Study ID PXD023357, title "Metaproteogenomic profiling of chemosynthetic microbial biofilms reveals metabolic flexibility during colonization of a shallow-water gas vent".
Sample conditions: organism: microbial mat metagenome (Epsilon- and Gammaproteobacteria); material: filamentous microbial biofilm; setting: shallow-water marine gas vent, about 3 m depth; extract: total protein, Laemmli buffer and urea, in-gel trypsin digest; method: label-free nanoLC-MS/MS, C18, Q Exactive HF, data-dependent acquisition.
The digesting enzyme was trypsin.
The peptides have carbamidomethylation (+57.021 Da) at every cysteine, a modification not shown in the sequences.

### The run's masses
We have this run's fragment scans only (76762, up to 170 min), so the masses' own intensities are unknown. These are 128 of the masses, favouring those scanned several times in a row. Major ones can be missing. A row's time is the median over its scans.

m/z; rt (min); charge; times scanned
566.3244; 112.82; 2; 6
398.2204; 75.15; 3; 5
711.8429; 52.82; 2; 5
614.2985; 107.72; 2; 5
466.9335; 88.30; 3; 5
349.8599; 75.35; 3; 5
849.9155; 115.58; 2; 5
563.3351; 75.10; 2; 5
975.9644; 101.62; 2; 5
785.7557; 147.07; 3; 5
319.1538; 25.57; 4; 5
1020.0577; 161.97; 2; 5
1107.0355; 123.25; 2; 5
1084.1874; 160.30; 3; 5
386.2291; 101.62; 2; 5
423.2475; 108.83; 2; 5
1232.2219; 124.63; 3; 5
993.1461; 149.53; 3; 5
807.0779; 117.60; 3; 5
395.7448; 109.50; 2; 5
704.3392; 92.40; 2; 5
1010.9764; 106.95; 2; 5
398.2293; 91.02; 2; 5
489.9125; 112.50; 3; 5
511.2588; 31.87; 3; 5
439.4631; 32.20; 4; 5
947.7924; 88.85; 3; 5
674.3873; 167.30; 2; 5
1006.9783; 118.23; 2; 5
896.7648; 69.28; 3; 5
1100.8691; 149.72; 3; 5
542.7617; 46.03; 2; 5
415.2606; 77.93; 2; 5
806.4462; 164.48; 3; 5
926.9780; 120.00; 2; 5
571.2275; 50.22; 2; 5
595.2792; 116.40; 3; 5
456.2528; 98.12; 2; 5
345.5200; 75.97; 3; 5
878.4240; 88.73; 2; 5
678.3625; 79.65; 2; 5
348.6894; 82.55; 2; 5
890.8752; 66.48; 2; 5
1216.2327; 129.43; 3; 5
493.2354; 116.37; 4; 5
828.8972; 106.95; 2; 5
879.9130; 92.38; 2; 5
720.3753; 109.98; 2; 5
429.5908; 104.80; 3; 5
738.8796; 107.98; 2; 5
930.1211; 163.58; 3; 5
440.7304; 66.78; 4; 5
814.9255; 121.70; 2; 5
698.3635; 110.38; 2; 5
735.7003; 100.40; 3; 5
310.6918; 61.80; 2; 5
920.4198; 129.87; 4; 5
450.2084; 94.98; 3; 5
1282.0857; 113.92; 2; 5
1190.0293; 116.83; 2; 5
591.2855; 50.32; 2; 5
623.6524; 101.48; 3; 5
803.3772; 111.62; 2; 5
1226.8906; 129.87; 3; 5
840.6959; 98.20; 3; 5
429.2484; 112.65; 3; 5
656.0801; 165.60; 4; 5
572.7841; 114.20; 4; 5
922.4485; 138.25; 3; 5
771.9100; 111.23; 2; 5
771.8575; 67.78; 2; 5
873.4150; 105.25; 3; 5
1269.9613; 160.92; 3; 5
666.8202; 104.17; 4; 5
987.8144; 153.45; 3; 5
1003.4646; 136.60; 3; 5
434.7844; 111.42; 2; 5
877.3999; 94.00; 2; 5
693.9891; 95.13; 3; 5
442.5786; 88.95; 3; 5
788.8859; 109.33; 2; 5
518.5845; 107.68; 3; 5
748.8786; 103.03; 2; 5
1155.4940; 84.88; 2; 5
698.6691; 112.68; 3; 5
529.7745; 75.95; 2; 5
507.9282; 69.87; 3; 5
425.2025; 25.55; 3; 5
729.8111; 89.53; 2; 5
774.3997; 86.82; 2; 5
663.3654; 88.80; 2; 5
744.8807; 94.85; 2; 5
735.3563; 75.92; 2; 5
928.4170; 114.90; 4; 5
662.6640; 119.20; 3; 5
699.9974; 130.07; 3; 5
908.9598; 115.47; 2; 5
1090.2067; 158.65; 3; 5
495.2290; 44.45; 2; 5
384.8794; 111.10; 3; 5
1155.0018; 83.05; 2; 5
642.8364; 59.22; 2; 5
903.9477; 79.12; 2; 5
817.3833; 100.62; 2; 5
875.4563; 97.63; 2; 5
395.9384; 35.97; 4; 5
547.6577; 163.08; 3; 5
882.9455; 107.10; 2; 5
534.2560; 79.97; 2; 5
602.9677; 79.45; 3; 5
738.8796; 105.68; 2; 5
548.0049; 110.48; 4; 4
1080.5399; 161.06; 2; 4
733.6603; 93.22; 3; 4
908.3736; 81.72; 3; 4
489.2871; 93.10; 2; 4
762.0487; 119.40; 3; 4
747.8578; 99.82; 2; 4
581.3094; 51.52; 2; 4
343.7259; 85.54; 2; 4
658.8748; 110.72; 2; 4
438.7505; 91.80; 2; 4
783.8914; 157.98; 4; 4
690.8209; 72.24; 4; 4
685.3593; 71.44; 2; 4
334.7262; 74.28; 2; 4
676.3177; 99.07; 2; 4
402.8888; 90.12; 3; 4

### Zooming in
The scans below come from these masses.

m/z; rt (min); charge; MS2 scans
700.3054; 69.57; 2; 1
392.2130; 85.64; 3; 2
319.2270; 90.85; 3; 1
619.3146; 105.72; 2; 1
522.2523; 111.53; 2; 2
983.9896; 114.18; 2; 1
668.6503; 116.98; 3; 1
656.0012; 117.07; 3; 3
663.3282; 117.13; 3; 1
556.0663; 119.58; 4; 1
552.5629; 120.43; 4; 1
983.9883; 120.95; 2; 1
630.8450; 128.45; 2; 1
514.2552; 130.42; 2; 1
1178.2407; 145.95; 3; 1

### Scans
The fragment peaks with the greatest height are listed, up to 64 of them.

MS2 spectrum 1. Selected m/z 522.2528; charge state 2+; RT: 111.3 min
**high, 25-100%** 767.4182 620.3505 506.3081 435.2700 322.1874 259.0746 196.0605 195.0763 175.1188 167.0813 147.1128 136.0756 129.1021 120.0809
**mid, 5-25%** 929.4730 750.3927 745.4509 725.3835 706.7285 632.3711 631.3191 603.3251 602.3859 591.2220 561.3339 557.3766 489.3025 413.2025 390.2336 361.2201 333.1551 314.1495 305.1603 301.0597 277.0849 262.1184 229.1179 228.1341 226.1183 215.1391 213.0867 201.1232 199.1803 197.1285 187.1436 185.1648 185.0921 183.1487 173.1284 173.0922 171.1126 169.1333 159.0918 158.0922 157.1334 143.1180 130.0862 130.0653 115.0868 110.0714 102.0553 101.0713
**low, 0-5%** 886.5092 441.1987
Candidates, best first:
1) EM(+15.99)FNALFR 99%
Labelled peaks:
| m/z | ion |
|---|---|
| 102.06 | a1 |
| 120.08 | imm(F) |
| 158.09 | y1-NH3 |
| 175.12 | y1 |
| 213.09 | b2-CH4SO |
| 259.07 | b2-H2O |
| 262.12 | int. FN |
| 277.08 | b2 |
| 305.16 | y2-NH3 |
| 322.19 | y2 |
| 333.16 | int. FNA |
| 435.27 | y3 |
| 506.31 | y4 |
| 591.22 | b5-H2O |
| 603.33 | y5-NH3 |
| 620.35 | y5 |
| 750.39 | y6-NH3 |
| 767.42 | y6 |

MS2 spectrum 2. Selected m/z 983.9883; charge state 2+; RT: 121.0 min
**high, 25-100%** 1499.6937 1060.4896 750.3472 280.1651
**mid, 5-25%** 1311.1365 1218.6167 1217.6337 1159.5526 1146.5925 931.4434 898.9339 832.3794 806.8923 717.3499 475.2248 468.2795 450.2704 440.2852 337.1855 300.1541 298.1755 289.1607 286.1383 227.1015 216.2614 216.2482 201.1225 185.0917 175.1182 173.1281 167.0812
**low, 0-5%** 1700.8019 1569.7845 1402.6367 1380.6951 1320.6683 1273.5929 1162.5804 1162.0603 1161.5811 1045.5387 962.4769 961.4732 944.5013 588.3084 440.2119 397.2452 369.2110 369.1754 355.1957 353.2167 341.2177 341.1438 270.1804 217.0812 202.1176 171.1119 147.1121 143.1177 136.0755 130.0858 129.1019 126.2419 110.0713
Candidates, best first:
1) VAPSLPENVEVN(+0.98)ELGENR 99%
Labelled peaks:
| m/z | ion |
|---|---|
| 143.12 | a2 |
| 167.08 | int. PS-H2O |
| 171.11 | b2 |
| 173.13 | int. SL-CO |
| 175.12 | y1 |
| 185.09 | int. PS |
| 201.12 | int. SL |
| 227.10 | int. PE |
| 280.17 | int. PSL-H2O |
| 289.16 | y2 |
| 298.18 | int. PSL |
| 300.15 | int. ELG |
| 337.19 | b4-H2O |
| 341.14 | int. PEN |
| 355.20 | b4 |
| 369.21 | int. APSL |
| 440.21 | int. PENV |
| 440.29 | a5 |
| 450.27 | b5-H2O |
| 468.28 | b5 |
| 475.22 | y4 |
| 588.31 | y5 |
| 717.35 | y6 |
| 750.35 | y13^2 |
| 806.89 | y14^2 |
| 832.38 | y7 |
| 898.93 | y16^2 |
| 931.44 | y8 |
| 1060.49 | y9 |
| 1159.55 | y10 |
| 1273.59 | y11 |
| 1402.64 | y12 |
| 1499.69 | y13 |

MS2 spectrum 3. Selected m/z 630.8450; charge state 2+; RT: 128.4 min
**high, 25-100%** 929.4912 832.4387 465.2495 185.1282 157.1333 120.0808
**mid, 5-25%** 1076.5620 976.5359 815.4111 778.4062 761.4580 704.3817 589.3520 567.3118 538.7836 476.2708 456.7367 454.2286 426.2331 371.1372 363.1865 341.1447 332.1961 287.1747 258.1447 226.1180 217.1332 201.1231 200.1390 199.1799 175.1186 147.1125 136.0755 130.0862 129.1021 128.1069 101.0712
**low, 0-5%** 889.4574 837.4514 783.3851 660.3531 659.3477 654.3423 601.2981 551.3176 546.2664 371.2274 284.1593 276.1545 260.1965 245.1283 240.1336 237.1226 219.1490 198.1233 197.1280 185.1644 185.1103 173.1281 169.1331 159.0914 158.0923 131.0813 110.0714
Candidates, best first:
1) ALFPQDIISEK 99%
Labelled peaks:
| m/z | ion |
|---|---|
| 101.07 | imm(Q) |
| 120.08 | imm(F) |
| 129.10 | y1-H2O |
| 130.09 | y1-NH3 |
| 147.11 | y1 |
| 157.13 | a2 |
| 173.13 | int. IS-CO |
| 185.13 | b2 |
| 198.12 | int. PQ-CO |
| 201.12 | int. IS |
| 217.13 | int. FP-CO |
| 226.12 | int. PQ |
| 245.13 | int. FP |
| 258.14 | y2-H2O |
| 276.15 | y2 |
| 332.20 | b3 |
| 341.14 | int. PQD |
| 363.19 | y3 |
| 454.23 | int. PQDI |
| 456.74 | y8-NH3^2 |
| 465.25 | y8^2 |
| 476.27 | y4 |
| 538.78 | y9^2 |
| 567.31 | int. PQDII |
| 589.35 | y5 |
| 654.34 | int. PQDIIS |
| 704.38 | y6 |
| 815.41 | y7-NH3 |
| 832.44 | y7 |
| 929.49 | y8 |
| 1076.56 | y9 |

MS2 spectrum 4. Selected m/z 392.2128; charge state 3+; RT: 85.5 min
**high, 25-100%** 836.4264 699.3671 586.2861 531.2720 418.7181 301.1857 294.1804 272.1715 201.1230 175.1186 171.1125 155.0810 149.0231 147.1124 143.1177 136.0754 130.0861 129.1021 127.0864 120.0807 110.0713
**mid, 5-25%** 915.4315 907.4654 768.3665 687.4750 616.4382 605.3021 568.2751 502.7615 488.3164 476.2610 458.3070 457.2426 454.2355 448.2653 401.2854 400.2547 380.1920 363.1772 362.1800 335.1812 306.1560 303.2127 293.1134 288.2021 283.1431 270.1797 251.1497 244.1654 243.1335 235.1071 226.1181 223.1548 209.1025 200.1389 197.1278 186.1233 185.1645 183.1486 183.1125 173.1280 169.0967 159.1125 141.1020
Candidates, best first:
1) IGPAHIEYFK 99%
Labelled peaks:
| m/z | ion |
|---|---|
| 110.07 | imm(H) |
| 120.08 | imm(F) |
| 127.09 | int. GP-CO |
| 129.10 | y1-H2O |
| 130.09 | y1-NH3 |
| 136.08 | imm(Y) |
| 141.10 | int. PA-CO |
| 143.12 | a2 |
| 147.11 | y1 |
| 155.08 | int. GP |
| 169.10 | int. PA |
| 171.11 | b2 |
| 209.10 | int. AH |
| 223.15 | int. HI-CO |
| 226.12 | int. GPA |
| 243.13 | int. IE |
| 251.15 | int. HI |
| 293.11 | int. EY |
| 294.18 | y2 |
| 306.16 | int. PAH |
| 362.18 | int. HIE-H2O |
| 363.18 | int. GPAH |
| 380.19 | int. HIE |
| 418.72 | y6^2 |
| 448.27 | a5 |
| 454.24 | y7^2 |
| 457.24 | y3 |
| 476.26 | b5 |
| 502.76 | y8^2 |
| 531.27 | y9^2 |
| 568.28 | y4-H2O |
| 586.29 | y4 |
| 699.37 | y5 |
| 836.43 | y6 |
| 907.47 | y7 |

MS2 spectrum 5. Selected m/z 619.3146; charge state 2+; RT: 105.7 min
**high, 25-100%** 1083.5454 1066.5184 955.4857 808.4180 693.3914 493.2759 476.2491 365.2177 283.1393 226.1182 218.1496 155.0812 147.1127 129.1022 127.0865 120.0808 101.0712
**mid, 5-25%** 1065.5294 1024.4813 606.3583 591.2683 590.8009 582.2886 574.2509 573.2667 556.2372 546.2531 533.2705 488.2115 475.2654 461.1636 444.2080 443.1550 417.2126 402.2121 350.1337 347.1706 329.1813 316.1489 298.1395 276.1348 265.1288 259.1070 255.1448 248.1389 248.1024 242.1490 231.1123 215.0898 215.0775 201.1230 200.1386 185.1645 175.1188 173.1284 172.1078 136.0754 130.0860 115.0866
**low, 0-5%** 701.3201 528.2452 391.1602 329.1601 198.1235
Candidates, best first:
1) GPQFN(+0.98)SIQFAK 99%
Labelled peaks:
| m/z | ion |
|---|---|
| 101.07 | imm(Q) |
| 120.08 | imm(F) |
| 127.09 | a2 |
| 129.10 | y1-H2O |
| 130.09 | y1-NH3 |
| 147.11 | y1 |
| 155.08 | b2 |
| 198.12 | int. PQ-CO |
| 200.14 | y2-H2O |
| 201.12 | y2-NH3 |
| 218.15 | y2 |
| 226.12 | int. PQ |
| 242.15 | int. IQ |
| 248.14 | int. QF-CO |
| 255.14 | a3 |
| 265.13 | b3-H2O |
| 276.13 | int. QF |
| 283.14 | b3 |
| 298.14 | int. N(+0.98)SI-H2O |
| 316.15 | int. N(+0.98)SI |
| 329.18 | int. SIQ |
| 347.17 | int. QFA |
| 350.13 | int. FN(+0.98)S |
| 365.22 | y3 |
| 391.16 | int. QFN(+0.98) |
| 444.21 | int. N(+0.98)SIQ |
| 475.27 | y4-H2O |
| 476.25 | y4-NH3 |
| 488.21 | int. PQFN(+0.98) |
| 493.28 | y4 |
| 533.27 | y9-H2O^2 |
| 582.29 | y10-NH3^2 |
| 590.80 | y10^2 |
| 606.36 | y5 |
| 693.39 | y6 |
| 808.42 | y7 |
| 955.49 | y8 |
| 1065.53 | y9-H2O |
| 1066.52 | y9-NH3 |
| 1083.55 | y9 |

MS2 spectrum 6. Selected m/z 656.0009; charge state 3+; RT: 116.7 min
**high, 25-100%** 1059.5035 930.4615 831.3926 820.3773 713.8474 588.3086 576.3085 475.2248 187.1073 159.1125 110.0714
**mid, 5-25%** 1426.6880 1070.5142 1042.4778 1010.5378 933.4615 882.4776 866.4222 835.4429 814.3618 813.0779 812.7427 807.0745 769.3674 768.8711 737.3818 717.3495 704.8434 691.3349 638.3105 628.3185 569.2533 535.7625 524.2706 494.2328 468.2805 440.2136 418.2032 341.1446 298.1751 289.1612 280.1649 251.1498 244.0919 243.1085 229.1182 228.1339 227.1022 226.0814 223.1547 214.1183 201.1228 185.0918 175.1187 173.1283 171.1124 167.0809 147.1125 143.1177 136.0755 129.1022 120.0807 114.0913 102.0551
Compared with scan 2, this peptide measures about 0.98 Da lighter. The peaks in common include scan 2's b2, b5, y1, y2, y4, y5 and y6. Moved by the same mass: scan 2's y7 to 831.39, y8 to 930.46, y9 to 1059.50.
Candidates, best first:
1) VAPSLPENVEVNELGENR 99%
Labelled peaks:
| m/z | ion |
|---|---|
| 102.06 | imm(E) |
| 143.12 | a2 |
| 171.11 | b2 |
| 175.12 | y1 |
| 280.16 | int. PSL-H2O |
| 289.16 | y2 |
| 298.18 | int. PSL |
| 341.14 | int. PEN |
| 418.20 | y3 |
| 440.21 | int. PENV |
| 468.28 | b5 |
| 475.22 | y4 |
| 524.27 | int. PSLPE |
| 569.25 | int. PENVE |
| 588.31 | y5 |
| 638.31 | int. PSLPEN |
| 717.35 | y6 |
| 814.36 | y7-NH3 |
| 831.39 | y7 |
| 930.46 | y8 |
| 1042.48 | y9-NH3 |
| 1059.50 | y9 |

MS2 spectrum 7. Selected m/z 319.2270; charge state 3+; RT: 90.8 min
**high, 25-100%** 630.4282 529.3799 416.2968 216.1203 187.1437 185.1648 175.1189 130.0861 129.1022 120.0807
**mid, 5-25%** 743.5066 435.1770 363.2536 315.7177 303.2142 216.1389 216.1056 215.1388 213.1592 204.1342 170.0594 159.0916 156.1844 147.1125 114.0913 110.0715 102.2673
Candidates, best first:
1) IVLTIIKR 99%
Labelled peaks:
| m/z | ion |
|---|---|
| 175.12 | y1 |
| 185.16 | a2 |
| 187.14 | int. LT-CO |
| 213.16 | b2 |
| 215.14 | int. LT |
| 303.21 | y2 |
| 315.72 | y5^2 |
| 363.25 | y6-H2O^2 |
| 416.30 | y3 |
| 529.38 | y4 |
| 630.43 | y5 |
| 743.51 | y6 |

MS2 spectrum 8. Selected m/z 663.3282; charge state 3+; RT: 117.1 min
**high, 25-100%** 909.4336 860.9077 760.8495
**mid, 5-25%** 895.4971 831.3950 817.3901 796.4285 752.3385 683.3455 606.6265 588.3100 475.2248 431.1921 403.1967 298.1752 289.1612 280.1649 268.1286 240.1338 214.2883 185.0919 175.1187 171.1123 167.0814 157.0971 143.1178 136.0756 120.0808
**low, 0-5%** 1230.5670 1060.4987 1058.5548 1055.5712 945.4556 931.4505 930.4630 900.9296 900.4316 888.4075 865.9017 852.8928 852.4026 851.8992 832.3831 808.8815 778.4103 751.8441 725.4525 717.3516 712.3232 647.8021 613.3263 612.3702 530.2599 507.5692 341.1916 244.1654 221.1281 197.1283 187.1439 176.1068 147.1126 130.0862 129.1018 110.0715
Against scan 6, the neutral mass is about 21.98 Da heavier. The peaks in common include scan 6's b2, y1, y2, y4, y5, y6, y7 and y8.
Candidates, best first:
1) VAPSLPENVEVNELGENR with a sodium ion in place of a proton (+21.982 Da); the site is not settled 90%
Labelled peaks:
| m/z | ion |
|---|---|
| 143.12 | a2 |
| 157.10 | int. PS-CO |
| 167.08 | int. PS-H2O |
| 171.11 | b2 |
| 175.12 | y1 |
| 185.09 | int. PS |
| 280.16 | int. PSL-H2O |
| 289.16 | y2 |
| 298.18 | int. PSL |
| 475.22 | y4 |
| 588.31 | y5 |
| 606.63 | y16^3 |
| 647.80 | y11^2 |
| 712.32 | y12^2 |
| 717.35 | y6 |
| 751.84 | y13-H2O^2 |
| 752.34 | y13-NH3^2 |
| 760.85 | y13^2 |
| 808.88 | y14-NH3^2 |
| 817.39 | y14^2 |
| 831.40 | y7 |
| 851.90 | y15-H2O^2 |
| 852.40 | y15-H2O^2 M+1 |
| 860.91 | y15^2 |
| 900.43 | y16-H2O^2 |
| 900.93 | y16-H2O^2 M+1 |
| 909.43 | y16^2 |
| 930.46 | y8 |

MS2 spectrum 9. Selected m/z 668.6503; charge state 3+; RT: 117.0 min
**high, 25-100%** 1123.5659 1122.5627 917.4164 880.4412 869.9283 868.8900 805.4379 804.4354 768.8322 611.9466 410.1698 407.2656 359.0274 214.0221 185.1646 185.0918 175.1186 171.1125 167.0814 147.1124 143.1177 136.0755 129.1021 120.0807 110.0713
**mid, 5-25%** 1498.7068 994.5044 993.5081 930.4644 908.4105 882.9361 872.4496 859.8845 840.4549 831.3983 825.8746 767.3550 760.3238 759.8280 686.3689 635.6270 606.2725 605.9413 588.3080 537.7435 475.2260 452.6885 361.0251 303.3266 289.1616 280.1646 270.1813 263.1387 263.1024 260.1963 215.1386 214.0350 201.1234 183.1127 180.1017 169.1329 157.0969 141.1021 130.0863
Relative to scan 6, the neutral mass is about 37.95 Da heavier. The peaks in common include that scan's b2, y1, y2, y4, y5, y7 and y8.
Candidates, best first:
1) VAPSLPENVEVNELGENR with a calcium ion in place of two protons (+37.947 Da) (unlocalised) 90%
Labelled peaks:
| m/z | ion |
|---|---|
| 143.12 | a2 |
| 171.11 | b2 |
| 175.12 | y1 |
| 289.16 | y2 |
| 475.23 | y4 |
| 588.31 | y5 |
| 611.95 | y16^3 |
| 635.63 | y17^3 |
| 759.83 | y13-H2O^2 |
| 760.32 | y13-NH3^2 |
| 768.83 | y13^2 |
| 831.40 | y7 |
| 859.88 | y15-H2O^2 |
| 868.89 | y15^2 |
| 908.41 | y16-H2O^2 |
| 917.42 | y16^2 |
| 930.46 | y8 |

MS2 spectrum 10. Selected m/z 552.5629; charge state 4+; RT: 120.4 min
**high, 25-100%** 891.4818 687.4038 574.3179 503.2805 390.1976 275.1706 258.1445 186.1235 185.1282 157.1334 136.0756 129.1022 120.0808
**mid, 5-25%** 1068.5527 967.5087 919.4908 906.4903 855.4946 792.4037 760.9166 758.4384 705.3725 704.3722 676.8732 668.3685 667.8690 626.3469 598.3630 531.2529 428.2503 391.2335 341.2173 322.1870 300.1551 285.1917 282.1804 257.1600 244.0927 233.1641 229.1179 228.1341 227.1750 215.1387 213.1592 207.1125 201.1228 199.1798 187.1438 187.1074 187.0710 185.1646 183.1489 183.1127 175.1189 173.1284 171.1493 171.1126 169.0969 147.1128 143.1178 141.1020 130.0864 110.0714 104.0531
Candidates, best first:
1) VGKPDVDKIEGLTPAIAIDQK 99%
Labelled peaks:
| m/z | ion |
|---|---|
| 129.10 | a2 |
| 130.09 | y1-NH3 |
| 141.10 | int. PA-CO |
| 143.12 | int. GL-CO |
| 147.11 | y1 |
| 157.13 | int. AI-CO |
| 169.10 | int. PA |
| 171.11 | int. GL |
| 183.11 | b4-NH3^2 |
| 185.13 | int. AI |
| 186.12 | int. GK |
| 187.07 | int. EG |
| 187.14 | int. LT-CO |
| 201.12 | int. ID-CO |
| 215.14 | int. LT |
| 229.12 | int. ID |
| 244.09 | int. DQ |
| 257.16 | y2-H2O |
| 258.14 | y2-NH3 |
| 275.17 | y2 |
| 282.18 | int. PAI |
| 285.19 | b3 |
| 300.16 | int. IEG |
| 390.20 | y3 |
| 428.25 | y8^2 |
| 503.28 | y4 |
| 574.32 | y5 |
| 626.35 | b12^2 |
| 667.87 | b13-H2O^2 |
| 668.37 | b13-H2O^2 M+1 |
| 676.87 | b13^2 |
| 687.40 | y6 |
| 758.44 | y7 |
| 760.92 | b15^2 |
| 855.49 | y8 |

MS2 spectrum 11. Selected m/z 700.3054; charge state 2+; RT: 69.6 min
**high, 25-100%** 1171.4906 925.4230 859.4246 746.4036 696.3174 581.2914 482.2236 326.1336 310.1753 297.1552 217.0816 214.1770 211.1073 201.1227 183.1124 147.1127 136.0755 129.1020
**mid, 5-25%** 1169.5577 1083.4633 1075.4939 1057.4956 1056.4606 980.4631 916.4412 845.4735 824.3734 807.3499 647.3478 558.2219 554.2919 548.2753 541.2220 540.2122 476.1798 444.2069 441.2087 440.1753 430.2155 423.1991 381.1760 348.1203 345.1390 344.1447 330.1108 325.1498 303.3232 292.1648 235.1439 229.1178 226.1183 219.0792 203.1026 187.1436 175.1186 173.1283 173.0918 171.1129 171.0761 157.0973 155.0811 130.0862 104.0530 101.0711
Candidates, best first:
1) EVDMTQDVGDYK 99%
Labelled peaks:
| m/z | ion |
|---|---|
| 101.07 | imm(Q) |
| 104.05 | imm(M) |
| 129.10 | y1-H2O |
| 130.09 | y1-NH3 |
| 136.08 | imm(Y) |
| 147.11 | y1 |
| 157.10 | int. VG |
| 201.12 | a2 |
| 211.11 | b2-H2O |
| 229.12 | b2 |
| 292.16 | y2-H2O |
| 310.18 | y2 |
| 326.13 | b3-H2O |
| 330.11 | int. DMT-H2O |
| 344.14 | b3 |
| 345.14 | int. TQD |
| 348.12 | int. DMT |
| 444.21 | int. TQDV |
| 476.18 | int. DMTQ |
| 482.22 | y4 |
| 558.22 | b5-H2O |
| 581.29 | y5 |
| 696.32 | y6 |
| 807.35 | y7-NH3 |
| 824.37 | y7 |
| 925.42 | y8 |
| 1056.46 | y9 |
| 1171.49 | y10 |

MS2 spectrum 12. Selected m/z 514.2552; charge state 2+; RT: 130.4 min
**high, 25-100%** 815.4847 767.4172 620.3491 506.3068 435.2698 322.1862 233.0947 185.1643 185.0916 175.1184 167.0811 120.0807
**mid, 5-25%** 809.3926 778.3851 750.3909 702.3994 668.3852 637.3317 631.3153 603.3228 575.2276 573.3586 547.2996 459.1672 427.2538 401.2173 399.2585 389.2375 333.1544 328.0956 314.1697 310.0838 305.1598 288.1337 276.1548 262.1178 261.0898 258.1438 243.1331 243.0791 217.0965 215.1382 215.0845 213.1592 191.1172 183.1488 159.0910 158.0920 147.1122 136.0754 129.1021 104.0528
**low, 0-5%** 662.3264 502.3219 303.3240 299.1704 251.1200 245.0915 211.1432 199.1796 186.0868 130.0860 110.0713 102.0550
Against scan 1, this peptide measures about 16.00 Da lighter. Shared peaks include scan 1's y1, y2, y3, y4, y5 and y6. Moved by the same mass: that scan's b2 to 261.09.
Candidates, best first:
1) EMFNALFR 99%
Labelled peaks:
| m/z | ion |
|---|---|
| 102.06 | a1 |
| 104.05 | imm(M) |
| 120.08 | imm(F) |
| 158.09 | y1-NH3 |
| 175.12 | y1 |
| 186.09 | int. NA |
| 233.09 | a2 |
| 243.08 | b2-H2O |
| 261.09 | b2 |
| 262.12 | int. FN |
| 299.17 | int. NAL |
| 305.16 | y2-NH3 |
| 322.19 | y2 |
| 333.15 | int. FNA |
| 435.27 | y3 |
| 506.31 | y4 |
| 575.23 | b5-H2O |
| 603.32 | y5-NH3 |
| 620.35 | y5 |
| 750.39 | y6-NH3 |
| 767.42 | y6 |

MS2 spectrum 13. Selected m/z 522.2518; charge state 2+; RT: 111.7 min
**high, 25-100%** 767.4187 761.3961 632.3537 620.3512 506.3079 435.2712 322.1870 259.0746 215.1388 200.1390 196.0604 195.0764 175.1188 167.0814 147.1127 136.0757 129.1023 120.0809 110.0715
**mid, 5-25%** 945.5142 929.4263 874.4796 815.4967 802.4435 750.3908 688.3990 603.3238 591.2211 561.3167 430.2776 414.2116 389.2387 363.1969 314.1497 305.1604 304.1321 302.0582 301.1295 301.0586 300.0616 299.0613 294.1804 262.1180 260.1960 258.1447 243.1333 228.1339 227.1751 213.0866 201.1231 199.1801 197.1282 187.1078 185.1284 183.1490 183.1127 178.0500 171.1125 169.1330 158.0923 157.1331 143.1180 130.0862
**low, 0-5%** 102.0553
Same precursor as scan 1 and at about the same time. Shared peaks include that scan's y1, y2, y3, y4, y5 and y6.
Candidates, best first:
1) EM(+15.99)FNALFR 99%
Labelled peaks:
| m/z | ion |
|---|---|
| 102.06 | a1 |
| 120.08 | imm(F) |
| 158.09 | y1-NH3 |
| 175.12 | y1 |
| 213.09 | b2-CH4SO |
| 259.07 | b2-H2O |
| 305.16 | y2-NH3 |
| 322.19 | y2 |
| 435.27 | y3 |
| 506.31 | y4 |
| 591.22 | b5-H2O |
| 603.32 | y5-NH3 |
| 620.35 | y5 |
| 750.39 | y6-NH3 |
| 767.42 | y6 |

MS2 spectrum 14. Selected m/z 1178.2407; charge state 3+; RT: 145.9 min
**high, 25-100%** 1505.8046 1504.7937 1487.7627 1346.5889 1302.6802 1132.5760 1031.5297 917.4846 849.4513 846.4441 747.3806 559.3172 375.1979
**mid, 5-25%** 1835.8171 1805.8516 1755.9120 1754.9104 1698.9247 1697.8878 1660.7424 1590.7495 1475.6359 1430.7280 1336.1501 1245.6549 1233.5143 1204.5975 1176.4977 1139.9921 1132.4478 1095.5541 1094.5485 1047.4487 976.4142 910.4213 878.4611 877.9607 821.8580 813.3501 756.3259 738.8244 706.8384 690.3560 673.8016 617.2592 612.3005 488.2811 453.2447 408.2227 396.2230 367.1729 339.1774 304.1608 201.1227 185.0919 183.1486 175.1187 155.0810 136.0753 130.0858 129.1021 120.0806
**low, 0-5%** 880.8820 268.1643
Candidates, best first: unidentified

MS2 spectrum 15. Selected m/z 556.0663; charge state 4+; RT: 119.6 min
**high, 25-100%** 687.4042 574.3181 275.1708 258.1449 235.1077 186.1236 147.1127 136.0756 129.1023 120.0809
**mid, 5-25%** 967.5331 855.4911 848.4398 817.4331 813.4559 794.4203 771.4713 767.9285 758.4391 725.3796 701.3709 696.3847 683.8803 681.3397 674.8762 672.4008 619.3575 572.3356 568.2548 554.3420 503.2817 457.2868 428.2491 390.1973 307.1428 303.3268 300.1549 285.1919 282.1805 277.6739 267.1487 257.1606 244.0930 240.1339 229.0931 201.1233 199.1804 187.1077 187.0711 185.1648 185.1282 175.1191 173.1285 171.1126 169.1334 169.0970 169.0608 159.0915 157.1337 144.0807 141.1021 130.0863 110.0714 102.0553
Candidates, best first: no confident match

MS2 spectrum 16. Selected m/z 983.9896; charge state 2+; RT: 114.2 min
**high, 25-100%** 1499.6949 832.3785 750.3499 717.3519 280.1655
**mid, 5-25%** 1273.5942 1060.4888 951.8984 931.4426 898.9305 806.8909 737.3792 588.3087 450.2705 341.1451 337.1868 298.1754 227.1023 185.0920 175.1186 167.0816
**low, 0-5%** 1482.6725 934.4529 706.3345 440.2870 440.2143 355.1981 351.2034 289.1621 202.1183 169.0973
Same precursor as scan 2, but 7 min earlier. The peaks in common include that scan's y7, y8, y9, y11, y13, y13^2, y14^2 and y16^2.
Candidates, best first:
1) VAPSLPENVEVN(+0.98)ELGENR 99%
Labelled peaks:
| m/z | ion |
|---|---|
| 167.08 | int. PS-H2O |
| 169.10 | int. AP |
| 175.12 | y1 |
| 185.09 | int. PS |
| 227.10 | int. PE |
| 280.17 | int. PSL-H2O |
| 289.16 | y2 |
| 298.18 | int. PSL |
| 337.19 | b4-H2O |
| 341.15 | int. PEN |
| 355.20 | b4 |
| 440.21 | int. PENV |
| 450.27 | b5-H2O |
| 588.31 | y5 |
| 717.35 | y6 |
| 750.35 | y13^2 |
| 806.89 | y14^2 |
| 832.38 | y7 |
| 898.93 | y16^2 |
| 931.44 | y8 |
| 934.45 | y17^2 |
| 1060.49 | y9 |
| 1273.59 | y11 |
| 1482.67 | y13-NH3 |
| 1499.69 | y13 |

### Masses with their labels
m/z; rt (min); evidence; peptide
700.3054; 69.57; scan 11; EVDMTQDVGDYK
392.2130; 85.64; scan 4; IGPAHIEYFK
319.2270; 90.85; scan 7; IVLTIIKR
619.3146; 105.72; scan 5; GPQFN(+0.98)SIQFAK
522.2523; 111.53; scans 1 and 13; EM(+15.99)FNALFR
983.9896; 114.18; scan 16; VAPSLPENVEVN(+0.98)ELGENR
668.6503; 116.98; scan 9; VAPSLPENVEVNELGENR and a calcium ion in place of two protons (+37.947 Da), position not fixed by the fragments
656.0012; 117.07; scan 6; VAPSLPENVEVNELGENR
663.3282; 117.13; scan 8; VAPSLPENVEVNELGENR with a sodium ion in place of a proton (+21.982 Da); the site is not settled
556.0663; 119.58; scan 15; unknown
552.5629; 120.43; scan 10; VGKPDVDKIEGLTPAIAIDQK
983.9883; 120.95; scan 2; VAPSLPENVEVN(+0.98)ELGENR
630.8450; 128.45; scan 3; ALFPQDIISEK
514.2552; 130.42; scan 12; EMFNALFR
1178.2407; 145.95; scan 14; unknown